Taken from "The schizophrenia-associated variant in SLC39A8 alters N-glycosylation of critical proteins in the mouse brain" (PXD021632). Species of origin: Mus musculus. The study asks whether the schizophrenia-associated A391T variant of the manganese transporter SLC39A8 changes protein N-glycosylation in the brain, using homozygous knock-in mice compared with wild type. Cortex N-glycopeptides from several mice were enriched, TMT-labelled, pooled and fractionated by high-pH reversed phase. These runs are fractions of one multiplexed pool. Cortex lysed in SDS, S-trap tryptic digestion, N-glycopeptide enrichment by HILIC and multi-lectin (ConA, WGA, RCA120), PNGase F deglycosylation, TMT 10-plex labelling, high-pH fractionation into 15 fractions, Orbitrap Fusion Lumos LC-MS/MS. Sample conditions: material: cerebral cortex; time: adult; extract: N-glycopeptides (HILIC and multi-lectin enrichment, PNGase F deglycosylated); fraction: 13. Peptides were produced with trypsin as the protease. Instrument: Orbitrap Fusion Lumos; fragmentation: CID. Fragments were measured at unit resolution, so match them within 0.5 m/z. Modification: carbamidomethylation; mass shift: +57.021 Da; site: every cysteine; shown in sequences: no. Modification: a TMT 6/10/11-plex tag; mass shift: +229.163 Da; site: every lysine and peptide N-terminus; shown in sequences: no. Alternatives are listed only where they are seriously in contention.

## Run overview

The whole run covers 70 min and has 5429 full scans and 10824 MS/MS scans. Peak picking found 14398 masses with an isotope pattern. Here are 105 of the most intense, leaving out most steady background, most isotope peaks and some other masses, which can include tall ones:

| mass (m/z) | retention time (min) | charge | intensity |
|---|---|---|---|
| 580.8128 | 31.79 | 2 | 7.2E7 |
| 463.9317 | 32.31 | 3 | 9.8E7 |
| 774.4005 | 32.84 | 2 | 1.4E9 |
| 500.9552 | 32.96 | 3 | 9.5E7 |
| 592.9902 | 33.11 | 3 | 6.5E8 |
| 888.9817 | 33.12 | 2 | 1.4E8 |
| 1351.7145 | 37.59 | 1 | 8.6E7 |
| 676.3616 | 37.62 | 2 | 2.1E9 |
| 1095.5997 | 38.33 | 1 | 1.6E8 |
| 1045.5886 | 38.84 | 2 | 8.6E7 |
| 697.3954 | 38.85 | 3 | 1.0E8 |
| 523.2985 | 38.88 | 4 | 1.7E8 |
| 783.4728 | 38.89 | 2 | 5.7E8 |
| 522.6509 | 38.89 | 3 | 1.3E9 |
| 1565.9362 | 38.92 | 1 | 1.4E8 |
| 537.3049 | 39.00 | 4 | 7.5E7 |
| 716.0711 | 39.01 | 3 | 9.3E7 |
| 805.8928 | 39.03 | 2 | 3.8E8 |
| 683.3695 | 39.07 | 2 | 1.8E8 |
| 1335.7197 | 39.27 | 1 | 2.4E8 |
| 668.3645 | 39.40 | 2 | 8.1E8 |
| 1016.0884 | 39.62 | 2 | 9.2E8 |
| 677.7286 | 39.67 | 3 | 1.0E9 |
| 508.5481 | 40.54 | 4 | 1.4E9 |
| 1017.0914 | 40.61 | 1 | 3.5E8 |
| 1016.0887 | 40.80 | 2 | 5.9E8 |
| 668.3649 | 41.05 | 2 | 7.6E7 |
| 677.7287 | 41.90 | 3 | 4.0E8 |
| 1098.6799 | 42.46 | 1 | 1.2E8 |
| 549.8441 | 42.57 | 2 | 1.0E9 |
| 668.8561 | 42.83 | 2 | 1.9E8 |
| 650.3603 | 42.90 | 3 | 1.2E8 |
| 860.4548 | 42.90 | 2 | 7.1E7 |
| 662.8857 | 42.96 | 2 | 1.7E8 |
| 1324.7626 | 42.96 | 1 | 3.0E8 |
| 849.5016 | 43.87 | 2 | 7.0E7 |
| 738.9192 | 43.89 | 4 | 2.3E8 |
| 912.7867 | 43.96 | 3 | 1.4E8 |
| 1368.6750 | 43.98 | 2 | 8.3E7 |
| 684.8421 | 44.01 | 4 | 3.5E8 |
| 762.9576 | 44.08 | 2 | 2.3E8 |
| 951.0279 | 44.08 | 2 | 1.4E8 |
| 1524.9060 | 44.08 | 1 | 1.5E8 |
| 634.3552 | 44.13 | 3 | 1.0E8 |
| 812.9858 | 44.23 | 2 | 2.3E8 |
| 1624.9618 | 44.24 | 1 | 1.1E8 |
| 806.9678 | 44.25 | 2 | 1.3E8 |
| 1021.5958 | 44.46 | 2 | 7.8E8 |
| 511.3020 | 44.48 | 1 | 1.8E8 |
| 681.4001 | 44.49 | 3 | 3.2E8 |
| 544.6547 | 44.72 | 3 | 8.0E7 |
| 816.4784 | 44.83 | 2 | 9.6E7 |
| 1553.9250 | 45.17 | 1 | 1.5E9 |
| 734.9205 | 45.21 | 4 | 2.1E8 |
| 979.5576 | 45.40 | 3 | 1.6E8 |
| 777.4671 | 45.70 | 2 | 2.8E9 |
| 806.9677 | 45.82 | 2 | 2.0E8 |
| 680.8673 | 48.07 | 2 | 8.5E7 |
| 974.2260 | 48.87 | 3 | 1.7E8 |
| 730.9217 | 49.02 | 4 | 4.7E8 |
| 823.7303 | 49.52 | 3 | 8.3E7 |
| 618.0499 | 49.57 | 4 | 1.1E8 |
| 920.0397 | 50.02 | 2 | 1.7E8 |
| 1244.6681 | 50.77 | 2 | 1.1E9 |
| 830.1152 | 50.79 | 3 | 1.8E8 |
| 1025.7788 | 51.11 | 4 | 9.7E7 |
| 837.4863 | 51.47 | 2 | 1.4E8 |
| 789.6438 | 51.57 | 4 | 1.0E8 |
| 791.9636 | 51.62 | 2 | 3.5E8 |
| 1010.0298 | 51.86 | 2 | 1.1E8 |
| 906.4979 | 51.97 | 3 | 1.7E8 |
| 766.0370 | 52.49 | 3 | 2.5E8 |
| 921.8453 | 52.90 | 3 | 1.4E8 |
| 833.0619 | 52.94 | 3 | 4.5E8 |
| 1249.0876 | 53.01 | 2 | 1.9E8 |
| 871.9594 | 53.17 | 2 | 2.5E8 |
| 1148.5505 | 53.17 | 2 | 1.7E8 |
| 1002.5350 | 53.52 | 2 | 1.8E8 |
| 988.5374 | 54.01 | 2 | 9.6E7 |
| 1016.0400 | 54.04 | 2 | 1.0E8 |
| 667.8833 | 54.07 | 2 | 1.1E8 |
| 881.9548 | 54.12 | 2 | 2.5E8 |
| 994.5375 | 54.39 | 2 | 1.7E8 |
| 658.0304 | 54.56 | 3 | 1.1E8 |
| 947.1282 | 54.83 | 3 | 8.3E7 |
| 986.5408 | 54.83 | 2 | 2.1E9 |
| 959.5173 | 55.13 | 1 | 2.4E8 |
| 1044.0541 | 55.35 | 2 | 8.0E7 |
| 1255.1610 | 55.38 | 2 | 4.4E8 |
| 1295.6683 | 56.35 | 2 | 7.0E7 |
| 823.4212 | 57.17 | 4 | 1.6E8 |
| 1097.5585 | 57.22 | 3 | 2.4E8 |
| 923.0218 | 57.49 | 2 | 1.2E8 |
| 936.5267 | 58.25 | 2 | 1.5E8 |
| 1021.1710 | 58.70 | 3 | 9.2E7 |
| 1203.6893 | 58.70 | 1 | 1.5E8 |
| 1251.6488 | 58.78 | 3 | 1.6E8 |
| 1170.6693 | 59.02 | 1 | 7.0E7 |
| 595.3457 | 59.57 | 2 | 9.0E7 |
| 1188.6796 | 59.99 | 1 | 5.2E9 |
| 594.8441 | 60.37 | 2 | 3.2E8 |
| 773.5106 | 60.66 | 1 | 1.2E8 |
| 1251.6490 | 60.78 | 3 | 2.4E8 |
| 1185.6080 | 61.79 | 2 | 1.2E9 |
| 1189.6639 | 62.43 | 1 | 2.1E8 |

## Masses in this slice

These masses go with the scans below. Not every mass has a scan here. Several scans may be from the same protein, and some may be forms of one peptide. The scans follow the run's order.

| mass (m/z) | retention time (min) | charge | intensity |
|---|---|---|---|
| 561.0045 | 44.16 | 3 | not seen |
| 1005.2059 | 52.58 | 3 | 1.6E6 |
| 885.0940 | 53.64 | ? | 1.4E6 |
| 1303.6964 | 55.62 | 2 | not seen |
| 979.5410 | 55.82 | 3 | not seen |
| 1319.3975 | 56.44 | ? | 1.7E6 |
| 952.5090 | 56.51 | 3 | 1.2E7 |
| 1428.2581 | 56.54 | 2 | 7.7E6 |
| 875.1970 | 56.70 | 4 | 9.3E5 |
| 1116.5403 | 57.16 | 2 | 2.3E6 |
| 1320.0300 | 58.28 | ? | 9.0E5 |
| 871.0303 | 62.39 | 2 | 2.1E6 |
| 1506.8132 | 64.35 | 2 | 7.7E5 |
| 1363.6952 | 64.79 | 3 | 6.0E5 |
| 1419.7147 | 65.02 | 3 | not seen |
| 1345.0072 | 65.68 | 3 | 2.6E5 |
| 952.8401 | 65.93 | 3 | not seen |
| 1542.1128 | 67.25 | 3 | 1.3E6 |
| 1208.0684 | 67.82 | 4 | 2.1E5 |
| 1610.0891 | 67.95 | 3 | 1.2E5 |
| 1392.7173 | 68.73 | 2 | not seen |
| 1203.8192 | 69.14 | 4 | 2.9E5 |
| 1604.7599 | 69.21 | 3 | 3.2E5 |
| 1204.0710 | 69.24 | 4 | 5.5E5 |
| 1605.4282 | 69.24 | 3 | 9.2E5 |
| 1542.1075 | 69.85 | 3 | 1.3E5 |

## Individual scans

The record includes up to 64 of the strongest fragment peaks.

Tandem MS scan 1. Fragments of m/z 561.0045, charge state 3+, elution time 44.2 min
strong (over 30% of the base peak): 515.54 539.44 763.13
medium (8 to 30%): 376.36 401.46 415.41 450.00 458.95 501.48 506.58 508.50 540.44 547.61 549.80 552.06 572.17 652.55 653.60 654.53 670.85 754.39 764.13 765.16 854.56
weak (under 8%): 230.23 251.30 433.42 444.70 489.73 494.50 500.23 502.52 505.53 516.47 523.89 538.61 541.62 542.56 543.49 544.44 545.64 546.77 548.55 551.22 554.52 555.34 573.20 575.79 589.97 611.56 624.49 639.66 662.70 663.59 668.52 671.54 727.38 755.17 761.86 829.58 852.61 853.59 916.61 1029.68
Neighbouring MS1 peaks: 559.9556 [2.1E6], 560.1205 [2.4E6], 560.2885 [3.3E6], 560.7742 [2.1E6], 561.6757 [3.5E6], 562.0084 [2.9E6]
Best candidate: RN[Deamidated]QSLSLLYK (more likely than not); RNQ[Deamidated]SLSLLYK (less likely)
From: Amyloid beta precursor like protein 2 (Aplp2, Q06335)
Explained peaks, taking the likeliest candidate: [(376.36, "y1"), (539.44, "y2"), (652.55, "y3"), (852.61, "y5"), (501.48, "b2"), (829.58, "b5"), (415.41, "b5(2+)"), (916.61, "b6"), (458.95, "b6(2+)"), (1029.68, "b7"), (515.54, "b7(2+)"), (572.17, "b8(2+)"), (450.00, "b6-H2O(2+)"), (506.58, "b7-H2O(2+)"), (502.52, "b2 13C"), (540.44, "y2 13C"), (853.59, "y5 13C")]

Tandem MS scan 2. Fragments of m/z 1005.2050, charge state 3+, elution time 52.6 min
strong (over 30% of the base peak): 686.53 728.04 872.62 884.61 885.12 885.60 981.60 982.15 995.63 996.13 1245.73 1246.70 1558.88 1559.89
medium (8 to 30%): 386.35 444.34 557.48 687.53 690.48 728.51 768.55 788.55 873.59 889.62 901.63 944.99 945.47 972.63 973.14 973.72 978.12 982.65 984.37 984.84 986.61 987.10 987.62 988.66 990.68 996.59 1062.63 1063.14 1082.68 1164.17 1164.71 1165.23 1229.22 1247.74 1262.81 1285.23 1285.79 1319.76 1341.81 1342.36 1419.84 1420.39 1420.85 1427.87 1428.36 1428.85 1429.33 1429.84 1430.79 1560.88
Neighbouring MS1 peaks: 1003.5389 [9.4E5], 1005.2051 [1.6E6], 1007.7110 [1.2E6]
Best candidate: TILEWQPKPTN[Deamidated]YTYTVQISDR at M+1 (highly likely)
From: Tissue factor (F3, P20352)
Explained peaks: [(981.60, "y8"), (1082.68, "y9"), (1245.73, "y10"), (1558.88, "y13"), (1164.17, "y17(2+)"), (1285.23, "y19(2+)"), (1341.81, "y20(2+)"), (444.34, "b2"), (557.48, "b3"), (686.53, "b4"), (872.62, "b5"), (728.04, "b8(2+)"), (884.61, "b11(2+)"), (1419.84, "b20(2+)"), (972.63, "a6"), (687.53, "b4 13C"), (873.59, "b5 13C"), (1246.70, "y10 13C"), (1559.89, "y13 13C")]

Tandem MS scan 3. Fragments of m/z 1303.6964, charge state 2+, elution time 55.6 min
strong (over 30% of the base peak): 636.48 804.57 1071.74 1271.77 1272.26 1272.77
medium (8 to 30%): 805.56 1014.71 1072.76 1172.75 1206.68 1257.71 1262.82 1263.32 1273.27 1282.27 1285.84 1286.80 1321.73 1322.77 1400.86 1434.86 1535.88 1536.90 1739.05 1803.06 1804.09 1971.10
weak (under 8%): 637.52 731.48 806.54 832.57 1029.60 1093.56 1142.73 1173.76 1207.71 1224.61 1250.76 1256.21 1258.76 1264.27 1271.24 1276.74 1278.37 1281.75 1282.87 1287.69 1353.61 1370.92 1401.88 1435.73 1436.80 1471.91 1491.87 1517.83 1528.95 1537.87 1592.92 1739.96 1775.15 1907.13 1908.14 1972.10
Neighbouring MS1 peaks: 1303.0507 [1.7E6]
Best candidate: LEQMTM[Oxidation]NIN[Deamidated]LTGPLPAPYK (highly likely)
From: Laminin subunit alpha-2 (Lama2, Q60675)
Explained peaks: [(636.48, "y3"), (804.57, "y5"), (1014.71, "y7"), (1071.74, "y8"), (1172.75, "y9"), (1285.84, "y10"), (1400.86, "y11"), (731.48, "b4"), (832.57, "b5"), (1093.56, "b7"), (1206.68, "b8"), (1321.73, "b9"), (1434.86, "b10"), (1535.88, "b11"), (1592.92, "b12"), (1803.06, "b14"), (1971.10, "b16"), (1517.83, "b11-H2O"), (637.52, "y3 13C"), (805.56, "y5 13C"), (1072.76, "y8 13C"), (1173.76, "y9 13C"), (1207.71, "b8 13C"), (1286.80, "y10 13C"), (1322.77, "b9 13C"), (1401.88, "y11 13C"), (1435.73, "b10 13C"), (1536.90, "b11 13C"), (1804.09, "b14 13C"), (1972.10, "b16 13C")]

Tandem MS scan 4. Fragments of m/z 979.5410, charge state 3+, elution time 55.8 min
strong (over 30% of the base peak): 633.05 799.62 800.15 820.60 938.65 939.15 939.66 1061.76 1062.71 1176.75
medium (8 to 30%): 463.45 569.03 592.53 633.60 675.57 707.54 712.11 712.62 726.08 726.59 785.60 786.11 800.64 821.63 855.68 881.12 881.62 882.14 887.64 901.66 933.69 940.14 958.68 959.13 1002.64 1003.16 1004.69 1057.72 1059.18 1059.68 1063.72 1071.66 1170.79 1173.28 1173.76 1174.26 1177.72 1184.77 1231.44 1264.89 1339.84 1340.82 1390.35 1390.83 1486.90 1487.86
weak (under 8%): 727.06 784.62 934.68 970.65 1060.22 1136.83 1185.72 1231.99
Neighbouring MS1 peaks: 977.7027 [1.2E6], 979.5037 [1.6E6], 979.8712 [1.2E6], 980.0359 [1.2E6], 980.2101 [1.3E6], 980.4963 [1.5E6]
Best candidate: GNPKPALQWFYN[Deamidated]GAILN[Deamidated]ESK (almost certain)
From: BDNF/NT-3 growth factors receptor (Ntrk2, P15209)
Explained peaks: [(463.45, "y2"), (592.53, "y3"), (707.54, "y4"), (820.60, "y5"), (933.69, "y6"), (1004.69, "y7"), (1061.76, "y8"), (1176.75, "y9"), (1339.84, "y10"), (1486.90, "y11"), (855.68, "b4"), (1136.83, "b7"), (569.03, "b7(2+)"), (1264.89, "b8"), (633.05, "b8(2+)"), (726.08, "b9(2+)"), (799.62, "b10(2+)"), (881.12, "b11(2+)"), (938.65, "b12(2+)"), (1002.64, "b14(2+)"), (1059.18, "b15(2+)"), (1173.28, "b17(2+)"), (821.63, "y5 13C"), (1062.71, "y8 13C"), (1177.72, "y9 13C"), (1340.82, "y10 13C"), (1487.86, "y11 13C")]

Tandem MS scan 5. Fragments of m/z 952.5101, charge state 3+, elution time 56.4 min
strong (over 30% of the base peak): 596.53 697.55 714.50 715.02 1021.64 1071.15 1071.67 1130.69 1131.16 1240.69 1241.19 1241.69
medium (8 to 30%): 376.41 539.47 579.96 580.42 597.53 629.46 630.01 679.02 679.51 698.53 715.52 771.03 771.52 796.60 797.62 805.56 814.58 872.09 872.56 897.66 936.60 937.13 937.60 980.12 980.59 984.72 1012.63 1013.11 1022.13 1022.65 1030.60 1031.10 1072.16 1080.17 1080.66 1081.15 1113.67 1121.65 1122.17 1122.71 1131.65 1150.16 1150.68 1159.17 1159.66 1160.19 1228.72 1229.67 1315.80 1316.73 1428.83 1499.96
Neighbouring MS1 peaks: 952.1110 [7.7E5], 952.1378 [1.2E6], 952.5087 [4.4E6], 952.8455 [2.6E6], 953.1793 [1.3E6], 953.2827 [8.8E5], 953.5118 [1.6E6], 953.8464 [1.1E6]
Best candidate: YIITWDHVVALSN[Deamidated]ESTVTGYK (almost certain)
From: Contactin-1 (Cntn1, P12960)
Explained peaks: [(376.41, "y1"), (539.47, "y2"), (596.53, "y3"), (697.55, "y4"), (796.60, "y5"), (897.66, "y6"), (984.72, "y7"), (1113.67, "y8"), (1228.72, "y9"), (1315.80, "y10"), (1428.83, "y11"), (1499.96, "y12"), (1021.64, "b6"), (579.96, "b7(2+)"), (629.46, "b8(2+)"), (679.02, "b9(2+)"), (714.50, "b10(2+)"), (771.03, "b11(2+)"), (814.58, "b12(2+)"), (872.09, "b13(2+)"), (936.60, "b14(2+)"), (980.12, "b15(2+)"), (1030.60, "b16(2+)"), (1080.17, "b17(2+)"), (1130.69, "b18(2+)"), (1159.17, "b19(2+)"), (1240.69, "b20(2+)"), (805.56, "b12-H2O(2+)"), (1071.15, "b17-H2O(2+)"), (1121.65, "b18-H2O(2+)"), (1150.16, "b19-H2O(2+)"), (597.53, "y3 13C"), (698.53, "y4 13C"), (797.62, "y5 13C"), (1229.67, "y9 13C"), (1316.73, "y10 13C")]

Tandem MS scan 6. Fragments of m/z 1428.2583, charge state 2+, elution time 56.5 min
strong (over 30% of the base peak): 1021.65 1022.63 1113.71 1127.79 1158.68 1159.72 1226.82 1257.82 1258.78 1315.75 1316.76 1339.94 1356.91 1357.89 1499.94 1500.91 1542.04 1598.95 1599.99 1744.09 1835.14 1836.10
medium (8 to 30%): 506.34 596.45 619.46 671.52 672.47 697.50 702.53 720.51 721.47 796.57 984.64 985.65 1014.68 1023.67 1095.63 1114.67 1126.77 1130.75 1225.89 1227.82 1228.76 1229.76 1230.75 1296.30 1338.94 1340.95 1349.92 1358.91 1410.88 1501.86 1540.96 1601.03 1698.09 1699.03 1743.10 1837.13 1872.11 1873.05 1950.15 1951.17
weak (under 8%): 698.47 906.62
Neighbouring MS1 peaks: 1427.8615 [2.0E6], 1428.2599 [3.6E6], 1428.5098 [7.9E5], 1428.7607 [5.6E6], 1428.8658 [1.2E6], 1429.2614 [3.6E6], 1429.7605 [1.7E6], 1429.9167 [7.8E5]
The same neutral mass as scan 5, in a different charge state and at about the same time. Shared peaks include scan 5's y3, y4, y5, y7, y8, y9, y10 and y12.
Best candidate: YIITWDHVVALSN[Deamidated]ESTVTGYK (almost certain)
From: Contactin-1 (Cntn1, P12960)
Explained peaks: [(596.45, "y3"), (697.50, "y4"), (796.57, "y5"), (984.64, "y7"), (1113.71, "y8"), (1228.76, "y9"), (1315.75, "y10"), (1499.94, "y12"), (1598.95, "y13"), (1698.09, "y14"), (1835.14, "y15"), (1950.15, "y16"), (506.34, "b2"), (619.46, "b3"), (720.51, "b4"), (906.62, "b5"), (1021.65, "b6"), (1158.68, "b7"), (1257.82, "b8"), (1356.91, "b9"), (1540.96, "b11"), (1743.10, "b13"), (1872.11, "b14"), (1095.63, "y8-H2O"), (702.53, "b4-H2O"), (1338.94, "b9-H2O"), (1130.75, "a7"), (1410.88, "y11-H2O or b10-NH3"), (698.47, "y4 13C"), (721.47, "b4 13C"), (985.65, "y7 13C"), (1022.63, "b6 13C"), (1114.67, "y8 13C"), (1159.72, "b7 13C"), (1258.78, "b8 13C"), (1316.76, "y10 13C"), (1357.89, "b9 13C"), (1500.91, "y12 13C"), (1542.04, "b11 13C"), (1599.99, "y13 13C"), (1699.03, "y14 13C"), (1744.09, "b13 13C"), (1836.10, "y15 13C"), (1873.05, "b14 13C"), (1951.17, "y16 13C")]

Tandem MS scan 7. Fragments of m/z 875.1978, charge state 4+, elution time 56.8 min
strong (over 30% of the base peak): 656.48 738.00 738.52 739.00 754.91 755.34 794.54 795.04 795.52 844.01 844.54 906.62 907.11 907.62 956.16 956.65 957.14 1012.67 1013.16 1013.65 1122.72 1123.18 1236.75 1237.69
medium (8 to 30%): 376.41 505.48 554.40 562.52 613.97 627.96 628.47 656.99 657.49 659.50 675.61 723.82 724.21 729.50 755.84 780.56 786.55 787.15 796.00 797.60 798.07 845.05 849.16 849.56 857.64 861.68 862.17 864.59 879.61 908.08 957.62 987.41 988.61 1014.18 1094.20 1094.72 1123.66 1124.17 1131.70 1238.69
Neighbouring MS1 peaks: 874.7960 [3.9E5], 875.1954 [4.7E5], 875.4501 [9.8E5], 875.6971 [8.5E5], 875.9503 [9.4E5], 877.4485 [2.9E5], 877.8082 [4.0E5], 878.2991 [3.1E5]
Best candidate: EYHYGNNFGYIVAFKPFDGEEWK (almost certain)
From: Contactin-1 (Cntn1, P12960)
Explained peaks: [(376.41, "y1"), (562.52, "y2"), (1236.75, "y8"), (797.60, "y9(2+)"), (906.62, "y11(2+)"), (956.16, "y12(2+)"), (1012.67, "y13(2+)"), (675.61, "y13(3+)"), (1094.20, "y14(2+)"), (1122.72, "y15(2+)"), (659.50, "b3"), (554.40, "b7(2+)"), (627.96, "b8(2+)"), (656.48, "b9(2+)"), (738.00, "b10(2+)"), (794.54, "b11(2+)"), (844.01, "b12(2+)"), (1131.70, "b15(2+)"), (754.91, "b15(3+)"), (879.61, "b13(2+) or b5"), (1237.69, "y8 13C")]

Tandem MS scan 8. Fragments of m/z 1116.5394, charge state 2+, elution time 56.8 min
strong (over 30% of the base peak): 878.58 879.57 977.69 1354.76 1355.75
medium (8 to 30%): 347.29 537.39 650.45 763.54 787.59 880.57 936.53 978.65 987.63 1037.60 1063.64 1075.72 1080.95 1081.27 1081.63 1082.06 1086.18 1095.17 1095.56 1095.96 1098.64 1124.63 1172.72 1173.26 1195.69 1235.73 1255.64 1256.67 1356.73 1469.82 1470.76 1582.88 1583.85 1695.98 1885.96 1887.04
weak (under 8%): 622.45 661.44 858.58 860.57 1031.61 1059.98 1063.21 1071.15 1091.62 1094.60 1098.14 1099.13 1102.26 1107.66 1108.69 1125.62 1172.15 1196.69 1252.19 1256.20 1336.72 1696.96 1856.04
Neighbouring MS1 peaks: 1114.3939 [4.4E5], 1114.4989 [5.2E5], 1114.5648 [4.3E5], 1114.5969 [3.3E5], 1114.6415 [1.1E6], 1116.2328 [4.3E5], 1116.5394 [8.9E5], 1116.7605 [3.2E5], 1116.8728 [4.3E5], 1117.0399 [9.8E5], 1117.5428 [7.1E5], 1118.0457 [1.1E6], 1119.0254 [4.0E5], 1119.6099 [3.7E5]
Best candidate: FCILDVMSTGSSSVGN[Deamidated]ATR (highly likely)
From: Sushi domain-containing protein 2 (Susd2, Q9DBX3)
Explained peaks: [(347.29, "y3"), (879.57, "y9"), (936.53, "y10"), (1037.60, "y11"), (1124.63, "y12"), (1255.64, "y13"), (1354.76, "y14"), (1469.82, "y15"), (1582.88, "y16"), (1695.98, "y17"), (1856.04, "y18"), (537.39, "b2"), (650.45, "b3"), (763.54, "b4"), (878.58, "b5"), (977.69, "b6"), (1108.69, "b7"), (1195.69, "b8"), (1885.96, "b16"), (1336.72, "y14-H2O"), (860.57, "b5-H2O"), (1091.62, "b7-NH3"), (622.45, "a3"), (880.57, "y9 13C"), (978.65, "b6 13C"), (1125.62, "y12 13C"), (1196.69, "b8 13C"), (1355.75, "y14 13C"), (1470.76, "y15 13C"), (1583.85, "y16 13C"), (1887.04, "b16 13C")]

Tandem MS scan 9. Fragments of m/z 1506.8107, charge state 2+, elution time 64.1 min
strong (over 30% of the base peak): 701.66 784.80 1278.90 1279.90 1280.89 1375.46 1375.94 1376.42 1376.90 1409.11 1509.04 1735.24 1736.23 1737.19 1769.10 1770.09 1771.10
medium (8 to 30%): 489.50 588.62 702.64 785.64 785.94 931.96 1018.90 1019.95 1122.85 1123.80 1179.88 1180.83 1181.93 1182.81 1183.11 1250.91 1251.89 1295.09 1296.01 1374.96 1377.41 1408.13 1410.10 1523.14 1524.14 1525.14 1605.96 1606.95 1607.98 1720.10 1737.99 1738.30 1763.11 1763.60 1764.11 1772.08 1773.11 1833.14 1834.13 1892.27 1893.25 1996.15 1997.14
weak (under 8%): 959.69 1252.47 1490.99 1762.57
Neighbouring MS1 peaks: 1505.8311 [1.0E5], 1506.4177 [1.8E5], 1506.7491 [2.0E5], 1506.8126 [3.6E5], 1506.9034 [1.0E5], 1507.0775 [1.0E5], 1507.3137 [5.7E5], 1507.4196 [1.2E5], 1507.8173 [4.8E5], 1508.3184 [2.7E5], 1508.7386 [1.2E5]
Best candidate: GVISDGNSYGVPDDLLYSFPVVIK (almost certain)
From: Malate dehydrogenase, cytoplasmic (Mdh1, P14152)
Explained peaks: [(489.50, "y2"), (588.62, "y3"), (784.80, "y5"), (931.96, "y6"), (1018.90, "y7"), (1181.93, "y8"), (1295.09, "y9"), (1408.13, "y10"), (1523.14, "y11"), (1735.24, "y13"), (701.66, "b5"), (959.69, "b8"), (1122.85, "b9"), (1179.88, "b10"), (1278.90, "b11"), (1375.94, "b12"), (1490.99, "b13"), (1605.96, "b14"), (1250.91, "a11"), (702.64, "b5 13C"), (785.64, "y5 13C"), (1019.95, "y7 13C"), (1123.80, "b9 13C"), (1180.83, "b10 13C"), (1182.81, "y8 13C")]

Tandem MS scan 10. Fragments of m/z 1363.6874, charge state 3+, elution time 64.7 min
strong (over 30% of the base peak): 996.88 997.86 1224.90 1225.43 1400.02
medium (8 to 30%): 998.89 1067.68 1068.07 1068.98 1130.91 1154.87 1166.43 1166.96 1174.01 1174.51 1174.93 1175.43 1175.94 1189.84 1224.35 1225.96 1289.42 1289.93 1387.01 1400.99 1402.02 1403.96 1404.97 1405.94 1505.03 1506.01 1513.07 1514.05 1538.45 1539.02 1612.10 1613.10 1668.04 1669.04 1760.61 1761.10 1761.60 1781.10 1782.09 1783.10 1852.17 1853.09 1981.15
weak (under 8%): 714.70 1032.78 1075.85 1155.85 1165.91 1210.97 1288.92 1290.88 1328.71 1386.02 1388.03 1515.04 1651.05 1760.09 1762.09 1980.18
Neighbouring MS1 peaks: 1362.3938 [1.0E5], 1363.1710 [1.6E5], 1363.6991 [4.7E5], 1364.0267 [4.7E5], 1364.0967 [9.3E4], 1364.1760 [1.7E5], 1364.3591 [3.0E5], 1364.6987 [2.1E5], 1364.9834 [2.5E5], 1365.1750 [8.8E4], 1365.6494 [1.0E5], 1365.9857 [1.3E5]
Best candidate: AGYFN[Deamidated]FTSATITYLAQ[Deamidated]EDGPVVIGSTSAPGQGGILAQR (less likely); AGYFN[Deamidated]FTSATITYLAQEDGPVVIGSTSAPGQGGILAQR at M+1 (less likely); AGYFN[Deamidated]FTSATITYLAQEDGPVVIGSTSAPGQ[Deamidated]GGILAQR (less likely); AGYFN[Deamidated]FTSATITYLAQEDGPVVIGSTSAPGQGGILAQ[Deamidated]R (less likely)
From: Translocon-associated protein subunit beta (Ssr2, Q9CPW5), if the peptide is right
Explained peaks, taking the likeliest candidate: [(714.70, "y7"), (996.88, "y10"), (1067.68, "y11"), (1154.87, "y12"), (1400.02, "y15"), (1513.07, "y16"), (1612.10, "y17"), (1980.18, "y21"), (1189.84, "b9"), (1290.88, "b10"), (1403.96, "b11"), (1505.03, "b12"), (1668.04, "b13"), (1781.10, "b14"), (1852.17, "b15"), (1981.15, "b16"), (1289.42, "b22(2+)"), (1386.02, "b11-H2O"), (1651.05, "b13-NH3"), (1538.45, "b28-H2O(2+)"), (997.86, "y10 13C"), (1400.99, "y15 13C"), (1404.97, "b11 13C"), (1506.01, "b12 13C"), (1514.05, "y16 13C"), (1613.10, "y17 13C"), (1669.04, "b13 13C"), (1782.09, "b14 13C"), (1853.09, "b15 13C")]

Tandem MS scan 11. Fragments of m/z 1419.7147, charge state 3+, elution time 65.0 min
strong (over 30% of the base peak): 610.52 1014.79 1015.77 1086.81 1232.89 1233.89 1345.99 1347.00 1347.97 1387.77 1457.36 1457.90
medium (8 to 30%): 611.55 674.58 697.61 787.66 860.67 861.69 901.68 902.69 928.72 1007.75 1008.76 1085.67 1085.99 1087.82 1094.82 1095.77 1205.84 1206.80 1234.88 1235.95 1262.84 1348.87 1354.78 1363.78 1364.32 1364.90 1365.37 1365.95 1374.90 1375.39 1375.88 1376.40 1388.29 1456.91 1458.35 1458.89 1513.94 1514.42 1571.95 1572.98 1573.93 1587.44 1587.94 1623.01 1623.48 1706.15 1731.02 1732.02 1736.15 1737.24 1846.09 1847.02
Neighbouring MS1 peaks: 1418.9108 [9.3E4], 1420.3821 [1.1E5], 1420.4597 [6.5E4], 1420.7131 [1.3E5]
Best candidate: TLTEINIAFLPYESQVYSLDSADSFQ[Deamidated]SFYSPHK (about even); TLTEINIAFLPYESQVYSLDSADSFQSFYSPHK at M+1 (less likely)
From: Syntaxin-binding protein 1 (Stxbp1, O08599)
Explained peaks, taking the likeliest candidate: [(610.52, "y3"), (697.61, "y4"), (860.67, "y5"), (1007.75, "y6"), (1094.82, "y7"), (1457.90, "y10"), (1731.02, "y13"), (1846.09, "y14"), (1456.91, "y23(2+)"), (1736.15, "y28(2+)"), (674.58, "b4"), (787.66, "b5"), (901.68, "b6"), (1014.79, "b7"), (1085.67, "b8"), (1232.89, "b9"), (1345.99, "b10"), (1205.84, "y8-H2O"), (611.55, "y3 13C"), (902.69, "b6 13C"), (1732.02, "y13 13C"), (1847.02, "y14 13C")]

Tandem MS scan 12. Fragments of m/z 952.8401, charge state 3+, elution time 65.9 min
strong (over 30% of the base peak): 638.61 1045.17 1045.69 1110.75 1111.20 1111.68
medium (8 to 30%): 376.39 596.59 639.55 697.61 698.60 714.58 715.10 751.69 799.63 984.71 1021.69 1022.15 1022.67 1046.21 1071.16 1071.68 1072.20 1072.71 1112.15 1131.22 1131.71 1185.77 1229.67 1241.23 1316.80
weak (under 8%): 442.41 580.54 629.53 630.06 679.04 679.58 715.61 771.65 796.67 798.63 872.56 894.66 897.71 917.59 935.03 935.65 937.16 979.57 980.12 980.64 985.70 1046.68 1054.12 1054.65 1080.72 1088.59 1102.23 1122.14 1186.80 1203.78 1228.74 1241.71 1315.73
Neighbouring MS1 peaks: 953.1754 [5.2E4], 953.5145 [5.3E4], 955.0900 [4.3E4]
Best candidate: YIITWDHVVALSN[Deamidated]ESTVTGYK at M+1 (about even)
From: Contactin-1 (Cntn1, P12960), if the peptide is right
Explained peaks: [(376.39, "y1"), (596.59, "y3"), (697.61, "y4"), (796.67, "y5"), (897.71, "y6"), (984.71, "y7"), (1228.74, "y9"), (1315.73, "y10"), (1021.69, "b6"), (629.53, "b8(2+)"), (679.04, "b9(2+)"), (714.58, "b10(2+)"), (980.12, "b15(2+)"), (1071.16, "b17-H2O(2+)"), (698.60, "y4 13C")]

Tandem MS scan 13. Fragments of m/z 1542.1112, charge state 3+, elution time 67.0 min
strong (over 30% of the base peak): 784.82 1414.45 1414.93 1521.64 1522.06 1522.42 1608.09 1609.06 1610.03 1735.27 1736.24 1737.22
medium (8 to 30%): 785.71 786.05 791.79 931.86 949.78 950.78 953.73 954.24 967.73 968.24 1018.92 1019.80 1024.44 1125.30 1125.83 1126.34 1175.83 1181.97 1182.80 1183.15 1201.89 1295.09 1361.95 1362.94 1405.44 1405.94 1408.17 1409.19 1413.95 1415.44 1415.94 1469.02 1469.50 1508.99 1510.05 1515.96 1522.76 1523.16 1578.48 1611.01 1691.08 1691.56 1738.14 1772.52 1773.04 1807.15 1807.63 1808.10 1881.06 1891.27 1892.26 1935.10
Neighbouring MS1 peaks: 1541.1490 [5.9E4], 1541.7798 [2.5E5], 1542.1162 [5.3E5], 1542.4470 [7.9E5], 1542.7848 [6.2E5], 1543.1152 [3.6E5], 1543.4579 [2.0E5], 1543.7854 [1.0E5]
Compared with scan 9, the neutral mass is about 1611.70 Da heavier. Shared peaks include scan 9's y5, y6, y7, y8, y9, y10, y11 and y13.
Best candidate: DIWFGTPEGEFVSM[Oxidation]GVISDGNSYGVPDDLLYSFPVVIK (highly likely)
From: Malate dehydrogenase, cytoplasmic (Mdh1, P14152)
Explained peaks: [(784.82, "y5"), (931.86, "y6"), (1018.92, "y7"), (1181.97, "y8"), (1295.09, "y9"), (1408.17, "y10"), (1523.16, "y11"), (1735.27, "y13"), (1891.27, "y15"), (791.79, "b4"), (949.78, "b6"), (1175.83, "b8"), (1361.95, "b10"), (1508.99, "b11"), (1608.09, "b12"), (785.71, "y5 13C"), (950.78, "b6 13C"), (1019.80, "y7 13C"), (1182.80, "y8 13C"), (1362.94, "b10 13C"), (1409.19, "y10 13C"), (1510.05, "b11 13C"), (1609.06, "b12 13C"), (1736.24, "y13 13C"), (1892.26, "y15 13C")]

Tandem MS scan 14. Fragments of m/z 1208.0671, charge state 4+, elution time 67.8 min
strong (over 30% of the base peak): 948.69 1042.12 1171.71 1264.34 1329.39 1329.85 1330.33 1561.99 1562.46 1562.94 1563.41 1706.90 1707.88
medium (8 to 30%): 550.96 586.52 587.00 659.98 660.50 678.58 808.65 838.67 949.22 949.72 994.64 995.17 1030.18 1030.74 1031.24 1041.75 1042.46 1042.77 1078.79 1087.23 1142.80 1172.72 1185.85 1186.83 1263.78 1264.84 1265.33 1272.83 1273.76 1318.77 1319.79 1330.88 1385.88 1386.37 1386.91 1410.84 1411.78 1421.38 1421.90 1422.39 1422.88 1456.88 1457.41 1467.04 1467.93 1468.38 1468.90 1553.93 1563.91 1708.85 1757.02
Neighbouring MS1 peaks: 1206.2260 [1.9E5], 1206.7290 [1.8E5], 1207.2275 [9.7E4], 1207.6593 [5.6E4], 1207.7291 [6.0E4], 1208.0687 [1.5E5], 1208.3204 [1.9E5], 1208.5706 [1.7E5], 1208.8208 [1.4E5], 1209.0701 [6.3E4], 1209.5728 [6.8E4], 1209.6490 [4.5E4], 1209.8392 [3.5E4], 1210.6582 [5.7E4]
Best candidate: VYDACM[Oxidation]DAFDCLPLAALMN[Deamidated]QQFLCVHGGLSPEINTLDDIR (less likely); VYDACM[Oxidation]DAFDCLPLAALMNQQFLCVHGGLSPEIN[Deamidated]TLDDIR (less likely); VYDACM[Oxidation]DAFDCLPLAALMNQQFLCVHGGLSPEINTLDDIR at M+1 (less likely); VYDACM[Oxidation]DAFDCLPLAALMNQ[Deamidated]QFLCVHGGLSPEINTLDDIR (less likely)
From: Protein phosphatase 3 catalytic subunit alpha (Ppp3ca, P63328), if the peptide is right
Explained peaks, taking the likeliest candidate: [(1185.85, "y10"), (1272.83, "y11"), (1385.88, "y12"), (1078.79, "y19(2+)"), (1142.80, "y20(2+)"), (1264.34, "y22(2+)"), (1329.85, "y23(2+)"), (1386.37, "y24(2+)"), (1421.90, "y25(2+)"), (1457.41, "y26(2+)"), (1562.46, "y28(2+)"), (1042.12, "y28(3+)"), (1706.90, "b12"), (1273.76, "b20(2+)"), (1467.93, "b23(2+)"), (1171.71, "b8 or y31(3+)"), (1186.83, "y10 13C"), (1707.88, "b12 13C")]

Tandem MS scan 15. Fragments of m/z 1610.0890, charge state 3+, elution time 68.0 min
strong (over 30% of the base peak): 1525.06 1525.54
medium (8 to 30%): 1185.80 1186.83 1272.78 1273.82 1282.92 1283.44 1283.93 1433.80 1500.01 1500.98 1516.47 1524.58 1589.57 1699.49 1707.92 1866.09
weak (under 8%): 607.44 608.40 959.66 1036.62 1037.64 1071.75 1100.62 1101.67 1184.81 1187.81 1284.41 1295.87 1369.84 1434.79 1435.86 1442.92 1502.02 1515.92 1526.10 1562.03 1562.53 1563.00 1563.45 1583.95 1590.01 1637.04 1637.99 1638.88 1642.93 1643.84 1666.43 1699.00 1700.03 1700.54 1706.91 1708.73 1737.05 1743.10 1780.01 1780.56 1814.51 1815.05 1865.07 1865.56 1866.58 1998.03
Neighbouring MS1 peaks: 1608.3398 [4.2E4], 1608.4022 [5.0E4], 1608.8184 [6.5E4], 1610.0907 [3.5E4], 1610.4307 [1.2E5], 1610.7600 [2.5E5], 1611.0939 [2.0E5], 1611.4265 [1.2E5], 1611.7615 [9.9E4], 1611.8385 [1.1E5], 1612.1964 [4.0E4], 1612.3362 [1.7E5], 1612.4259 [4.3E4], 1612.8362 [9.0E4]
Best candidate: VYDACM[Oxidation]DAFDCLPLAALMNQQFLCVHGGLSPEINTLDDIR (highly likely)
From: Protein phosphatase 3 catalytic subunit alpha (Ppp3ca, P63328)
Explained peaks: [(959.66, "y8"), (1185.80, "y10"), (1272.78, "y11"), (1442.92, "y13"), (1500.01, "y14"), (1637.04, "y15"), (1562.03, "y28(2+)"), (1865.07, "y33(2+)"), (607.44, "b3"), (1100.62, "b7"), (1433.80, "b10"), (1706.91, "b12"), (1071.75, "y9-NH3"), (608.40, "b3 13C"), (1101.67, "b7 13C"), (1186.83, "y10 13C"), (1273.82, "y11 13C"), (1434.79, "b10 13C"), (1500.98, "y14 13C"), (1637.99, "y15 13C")]

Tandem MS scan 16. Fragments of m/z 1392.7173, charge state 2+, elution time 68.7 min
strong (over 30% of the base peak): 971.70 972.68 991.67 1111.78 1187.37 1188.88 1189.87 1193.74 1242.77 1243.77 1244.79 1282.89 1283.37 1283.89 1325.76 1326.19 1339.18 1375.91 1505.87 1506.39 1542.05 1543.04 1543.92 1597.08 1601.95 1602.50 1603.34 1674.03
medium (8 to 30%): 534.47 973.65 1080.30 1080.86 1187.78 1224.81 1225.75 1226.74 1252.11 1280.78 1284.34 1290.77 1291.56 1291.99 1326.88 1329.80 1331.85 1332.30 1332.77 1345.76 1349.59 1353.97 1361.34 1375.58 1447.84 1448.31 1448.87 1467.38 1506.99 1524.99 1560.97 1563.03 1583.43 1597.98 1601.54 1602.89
Best candidate: no peptide assigned

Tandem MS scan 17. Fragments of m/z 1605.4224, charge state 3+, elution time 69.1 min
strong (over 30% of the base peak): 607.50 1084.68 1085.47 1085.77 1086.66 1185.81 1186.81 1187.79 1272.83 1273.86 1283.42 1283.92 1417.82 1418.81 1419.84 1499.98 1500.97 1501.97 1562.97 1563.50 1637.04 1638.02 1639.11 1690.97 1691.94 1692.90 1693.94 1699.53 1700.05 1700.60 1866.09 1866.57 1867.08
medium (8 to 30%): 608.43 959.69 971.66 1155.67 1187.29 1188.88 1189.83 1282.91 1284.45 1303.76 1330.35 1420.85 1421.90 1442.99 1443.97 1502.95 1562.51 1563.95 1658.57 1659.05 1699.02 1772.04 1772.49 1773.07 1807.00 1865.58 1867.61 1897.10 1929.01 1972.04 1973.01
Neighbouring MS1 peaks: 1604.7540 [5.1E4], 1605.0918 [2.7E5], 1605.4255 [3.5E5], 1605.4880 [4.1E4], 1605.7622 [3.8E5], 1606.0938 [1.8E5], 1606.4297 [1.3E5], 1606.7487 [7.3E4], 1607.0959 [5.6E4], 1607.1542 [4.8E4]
Best candidate: VYDACMDAFDCLPLAALMN[Deamidated]QQFLCVHGGLSPEINTLDDIR at M+1 (about even); VYDACMDAFDCLPLAALMNQQFLCVHGGLSPEIN[Deamidated]TLDDIR at M+1 (less likely)
From: Protein phosphatase 3 catalytic subunit alpha (Ppp3ca, P63328), if the peptide is right
Explained peaks, taking the likeliest candidate: [(959.69, "y8"), (1185.81, "y10"), (1272.83, "y11"), (1442.99, "y13"), (1499.98, "y14"), (1637.04, "y15"), (1421.90, "y25(2+)"), (1562.51, "y28(2+)"), (1699.02, "y30(2+)"), (1865.58, "y33(2+)"), (607.50, "b3"), (1084.68, "b7"), (1155.67, "b8"), (1417.82, "b10"), (1690.97, "b12"), (1972.04, "b15"), (608.43, "b3 13C"), (1186.81, "y10 13C"), (1273.86, "y11 13C"), (1418.81, "b10 13C"), (1443.97, "y13 13C"), (1500.97, "y14 13C"), (1638.02, "y15 13C"), (1691.94, "b12 13C"), (1973.01, "b15 13C")]

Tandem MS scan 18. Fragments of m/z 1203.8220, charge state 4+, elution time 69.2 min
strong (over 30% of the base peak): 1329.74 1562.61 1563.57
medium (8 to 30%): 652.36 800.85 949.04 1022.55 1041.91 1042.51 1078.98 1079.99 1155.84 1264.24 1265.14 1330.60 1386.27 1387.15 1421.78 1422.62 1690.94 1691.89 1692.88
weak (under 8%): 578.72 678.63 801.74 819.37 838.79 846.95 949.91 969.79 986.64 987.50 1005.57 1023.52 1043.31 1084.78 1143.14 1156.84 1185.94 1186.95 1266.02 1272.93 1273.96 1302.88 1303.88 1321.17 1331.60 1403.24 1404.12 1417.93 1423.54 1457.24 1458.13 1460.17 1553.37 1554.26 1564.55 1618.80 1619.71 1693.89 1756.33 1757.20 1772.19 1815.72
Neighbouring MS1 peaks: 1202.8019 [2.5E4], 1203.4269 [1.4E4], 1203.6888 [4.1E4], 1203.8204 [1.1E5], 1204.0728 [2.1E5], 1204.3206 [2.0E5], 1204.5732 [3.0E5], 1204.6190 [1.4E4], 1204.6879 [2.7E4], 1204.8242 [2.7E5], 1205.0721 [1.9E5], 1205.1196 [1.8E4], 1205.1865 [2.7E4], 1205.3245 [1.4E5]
Best candidate: VYDACMDAFDCLPLAALMNQQFLCVHGGLSPEINTLDDIR (highly likely)
From: Protein phosphatase 3 catalytic subunit alpha (Ppp3ca, P63328)
Explained peaks: [(1041.91, "y28(3+)"), (1690.94, "b12"), (1078.98, "y19(2+) or b17(2+)"), (1691.89, "b12 13C")]

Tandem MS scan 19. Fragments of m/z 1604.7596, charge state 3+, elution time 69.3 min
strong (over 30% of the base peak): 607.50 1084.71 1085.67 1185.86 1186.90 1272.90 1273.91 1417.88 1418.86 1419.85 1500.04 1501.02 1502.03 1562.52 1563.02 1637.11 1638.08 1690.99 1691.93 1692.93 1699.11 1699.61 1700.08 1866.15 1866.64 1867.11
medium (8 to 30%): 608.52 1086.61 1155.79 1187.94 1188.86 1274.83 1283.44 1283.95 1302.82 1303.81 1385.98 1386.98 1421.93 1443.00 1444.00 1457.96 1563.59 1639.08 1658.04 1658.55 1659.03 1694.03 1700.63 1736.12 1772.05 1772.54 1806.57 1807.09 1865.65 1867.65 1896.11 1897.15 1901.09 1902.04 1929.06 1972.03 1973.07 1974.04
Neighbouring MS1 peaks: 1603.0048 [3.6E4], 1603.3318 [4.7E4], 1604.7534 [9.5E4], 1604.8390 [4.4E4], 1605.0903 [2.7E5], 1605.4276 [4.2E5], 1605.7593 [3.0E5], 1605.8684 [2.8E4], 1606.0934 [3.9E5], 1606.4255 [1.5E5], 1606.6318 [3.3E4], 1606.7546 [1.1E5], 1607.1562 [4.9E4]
Relative to scan 15, the neutral mass is about 15.99 Da lighter. Recurring here: scan 15's b3, y10, y11, y13, y14 and y15. Shifted by that mass: that scan's b7 to 1084.71, b10 to 1417.88, b12 to 1690.99.
Best candidate: VYDACMDAFDCLPLAALMNQQFLCVHGGLSPEINTLDDIR (highly likely)
From: Protein phosphatase 3 catalytic subunit alpha (Ppp3ca, P63328)
Explained peaks: [(1185.86, "y10"), (1272.90, "y11"), (1385.98, "y12"), (1443.00, "y13"), (1500.04, "y14"), (1637.11, "y15"), (1736.12, "y16"), (1896.11, "y17"), (607.50, "b3"), (1084.71, "b7"), (1155.79, "b8"), (1302.82, "b9"), (1417.88, "b10"), (1690.99, "b12"), (1901.09, "b14"), (1972.03, "b15"), (608.52, "b3 13C"), (1085.67, "b7 13C"), (1186.90, "y10 13C"), (1273.91, "y11 13C"), (1303.81, "b9 13C"), (1418.86, "b10 13C"), (1444.00, "y13 13C"), (1501.02, "y14 13C"), (1638.08, "y15 13C"), (1691.93, "b12 13C"), (1897.15, "y17 13C"), (1902.04, "b14 13C"), (1973.07, "b15 13C")]

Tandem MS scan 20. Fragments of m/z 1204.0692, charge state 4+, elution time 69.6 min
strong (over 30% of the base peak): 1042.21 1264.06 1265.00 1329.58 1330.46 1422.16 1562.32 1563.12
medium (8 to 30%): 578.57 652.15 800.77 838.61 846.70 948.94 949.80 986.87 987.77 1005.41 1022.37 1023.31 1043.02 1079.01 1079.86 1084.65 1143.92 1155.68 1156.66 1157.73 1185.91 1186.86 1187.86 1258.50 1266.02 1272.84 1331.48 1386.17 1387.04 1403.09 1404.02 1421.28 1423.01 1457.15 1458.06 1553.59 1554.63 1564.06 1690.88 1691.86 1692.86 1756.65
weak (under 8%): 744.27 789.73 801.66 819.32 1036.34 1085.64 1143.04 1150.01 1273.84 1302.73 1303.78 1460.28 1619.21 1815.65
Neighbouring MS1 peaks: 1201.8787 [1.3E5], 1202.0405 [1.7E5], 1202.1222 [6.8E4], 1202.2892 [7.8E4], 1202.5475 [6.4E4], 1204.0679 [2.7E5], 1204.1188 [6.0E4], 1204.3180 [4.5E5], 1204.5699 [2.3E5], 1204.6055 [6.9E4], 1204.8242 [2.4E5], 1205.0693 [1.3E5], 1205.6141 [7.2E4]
Relative to scan 19, this peptide measures about 0.99 Da heavier. Shared peaks include scan 19's b7, b8, b9 and b12.
Best candidate: VYDACMDAFDCLPLAALMNQQFLCVHGGLSPEIN[Deamidated]TLDDIR (more likely than not)
From: Protein phosphatase 3 catalytic subunit alpha (Ppp3ca, P63328), if the peptide is right
Explained peaks: [(1186.86, "y10"), (1143.04, "y20(2+)"), (1264.06, "y22(2+)"), (1386.17, "y24(2+)"), (1422.16, "y25(2+)"), (1457.15, "y26(2+)"), (1562.32, "y28(2+)"), (1042.21, "y28(3+)"), (1619.21, "y29(2+)"), (1756.65, "y31(2+)"), (838.61, "b5"), (1084.65, "b7"), (1155.68, "b8"), (578.57, "b8(2+)"), (1302.73, "b9"), (652.15, "b9(2+)"), (789.73, "b11(2+)"), (1690.88, "b12"), (1553.59, "y28-H2O(2+)"), (1329.58, "b21(2+) or y23(2+)"), (1403.09, "b22(2+) or y37(3+)"), (1085.64, "b7 13C"), (1156.66, "b8 13C"), (1187.86, "y10 13C"), (1303.78, "b9 13C"), (1691.86, "b12 13C")]

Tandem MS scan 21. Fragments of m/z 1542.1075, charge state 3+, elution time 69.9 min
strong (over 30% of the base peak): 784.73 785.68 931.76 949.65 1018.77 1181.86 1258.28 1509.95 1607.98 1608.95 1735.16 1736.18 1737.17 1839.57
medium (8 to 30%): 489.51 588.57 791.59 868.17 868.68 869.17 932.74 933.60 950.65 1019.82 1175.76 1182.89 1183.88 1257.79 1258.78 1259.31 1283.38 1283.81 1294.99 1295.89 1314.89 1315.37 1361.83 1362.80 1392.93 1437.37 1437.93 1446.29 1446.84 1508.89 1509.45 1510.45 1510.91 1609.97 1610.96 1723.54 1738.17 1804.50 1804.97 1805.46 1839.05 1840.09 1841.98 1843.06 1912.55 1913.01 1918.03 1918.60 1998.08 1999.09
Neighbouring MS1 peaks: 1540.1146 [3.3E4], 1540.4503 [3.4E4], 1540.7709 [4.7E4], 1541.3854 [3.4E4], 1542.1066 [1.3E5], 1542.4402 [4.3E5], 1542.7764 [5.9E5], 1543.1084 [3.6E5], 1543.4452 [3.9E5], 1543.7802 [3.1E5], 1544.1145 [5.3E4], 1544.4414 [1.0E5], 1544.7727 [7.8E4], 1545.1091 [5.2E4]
The same precursor as scan 13, but 3 min later. The peaks in common include that scan's b11, b12, y5, y6, y7, y8, y9 and y13.
Best candidate: DIWFGTPEGEFVSM[Oxidation]GVISDGNSYGVPDDLLYSFPVVIK (highly likely)
From: Malate dehydrogenase, cytoplasmic (Mdh1, P14152)
Explained peaks: [(489.51, "y2"), (588.57, "y3"), (784.73, "y5"), (931.76, "y6"), (1018.77, "y7"), (1181.86, "y8"), (1294.99, "y9"), (1735.16, "y13"), (868.17, "y13(2+)"), (1257.79, "y21(2+)"), (1509.45, "y26(2+)"), (791.59, "b4"), (949.65, "b6"), (1175.76, "b8"), (1361.83, "b10"), (1508.89, "b11"), (1607.98, "b12"), (1841.98, "b14"), (1998.08, "b16"), (785.68, "y5 13C"), (932.74, "y6 13C"), (950.65, "b6 13C"), (1019.82, "y7 13C"), (1182.89, "y8 13C"), (1295.89, "y9 13C"), (1362.80, "b10 13C"), (1608.95, "b12 13C"), (1736.18, "y13 13C"), (1843.06, "b14 13C"), (1999.09, "b16 13C")]

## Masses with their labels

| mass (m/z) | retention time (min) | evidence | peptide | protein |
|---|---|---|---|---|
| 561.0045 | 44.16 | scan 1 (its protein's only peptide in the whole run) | RN[Deamidated]QSLSLLYK (site uncertain) | Aplp2 (rests on one peptide) |
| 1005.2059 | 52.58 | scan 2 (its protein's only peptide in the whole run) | TILEWQPKPTN[Deamidated]YTYTVQISDR at M+1 | F3 (rests on one peptide) |
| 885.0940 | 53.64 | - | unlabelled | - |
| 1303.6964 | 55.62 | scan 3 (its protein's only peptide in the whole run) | LEQMTM[Oxidation]NIN[Deamidated]LTGPLPAPYK | Lama2 (rests on one peptide) |
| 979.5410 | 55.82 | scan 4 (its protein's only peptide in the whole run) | GNPKPALQWFYN[Deamidated]GAILN[Deamidated]ESK | Ntrk2 (rests on one peptide) |
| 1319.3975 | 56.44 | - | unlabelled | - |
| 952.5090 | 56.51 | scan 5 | YIITWDHVVALSN[Deamidated]ESTVTGYK | Cntn1 |
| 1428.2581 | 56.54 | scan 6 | YIITWDHVVALSN[Deamidated]ESTVTGYK | Cntn1 |
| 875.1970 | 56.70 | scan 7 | EYHYGNNFGYIVAFKPFDGEEWK | Cntn1 |
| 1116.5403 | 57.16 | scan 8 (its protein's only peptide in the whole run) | FCILDVMSTGSSSVGN[Deamidated]ATR | Susd2 (rests on one peptide) |
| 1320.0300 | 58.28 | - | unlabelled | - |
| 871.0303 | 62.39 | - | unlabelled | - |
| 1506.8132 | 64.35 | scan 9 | GVISDGNSYGVPDDLLYSFPVVIK | Mdh1 |
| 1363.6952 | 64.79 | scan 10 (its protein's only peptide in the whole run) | AGYFN[Deamidated]FTSATITYLAQ[Deamidated]EDGPVVIGSTSAPGQGGILAQR (only a guess) | Ssr2, if the peptide is right (rests on one peptide) |
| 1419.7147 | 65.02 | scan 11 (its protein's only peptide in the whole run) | TLTEINIAFLPYESQVYSLDSADSFQ[Deamidated]SFYSPHK (uncertain) | Stxbp1 (rests on one peptide) |
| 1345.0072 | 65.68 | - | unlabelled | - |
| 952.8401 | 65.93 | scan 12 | YIITWDHVVALSN[Deamidated]ESTVTGYK at M+1 (uncertain) | Cntn1, if the peptide is right |
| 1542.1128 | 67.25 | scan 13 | DIWFGTPEGEFVSM[Oxidation]GVISDGNSYGVPDDLLYSFPVVIK | Mdh1 |
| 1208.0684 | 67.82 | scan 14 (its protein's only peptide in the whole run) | VYDACM[Oxidation]DAFDCLPLAALMN[Deamidated]QQFLCVHGGLSPEINTLDDIR (only a guess) | Ppp3ca, if the peptide is right (rests on one peptide) |
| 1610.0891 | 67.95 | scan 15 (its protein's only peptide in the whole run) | VYDACM[Oxidation]DAFDCLPLAALMNQQFLCVHGGLSPEINTLDDIR | Ppp3ca (rests on one peptide) |
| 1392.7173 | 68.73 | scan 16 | unlabelled | - |
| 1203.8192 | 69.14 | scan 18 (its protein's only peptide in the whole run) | VYDACMDAFDCLPLAALMNQQFLCVHGGLSPEINTLDDIR | Ppp3ca (rests on one peptide) |
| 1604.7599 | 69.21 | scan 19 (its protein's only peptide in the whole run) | VYDACMDAFDCLPLAALMNQQFLCVHGGLSPEINTLDDIR | Ppp3ca (rests on one peptide) |
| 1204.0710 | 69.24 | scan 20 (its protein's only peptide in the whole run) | VYDACMDAFDCLPLAALMNQQFLCVHGGLSPEIN[Deamidated]TLDDIR (uncertain) | Ppp3ca, if the peptide is right (rests on one peptide) |
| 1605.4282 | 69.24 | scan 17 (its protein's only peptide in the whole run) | VYDACMDAFDCLPLAALMN[Deamidated]QQFLCVHGGLSPEINTLDDIR at M+1 (uncertain) | Ppp3ca, if the peptide is right (rests on one peptide) |
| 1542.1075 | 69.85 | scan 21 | DIWFGTPEGEFVSM[Oxidation]GVISDGNSYGVPDDLLYSFPVVIK | Mdh1 |

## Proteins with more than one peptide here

- Scans 5, 6 and 7: 2 peptides of Contactin-1 (Cntn1, P12960). These scans cover residues 735-757 and 923-943 of its 1020 residues. Scan 12 may belong here too.
- Scans 9, 13 and 21: 2 peptides of Malate dehydrogenase, cytoplasmic (Mdh1, P14152). These scans cover residues 256-293 of its 334 residues.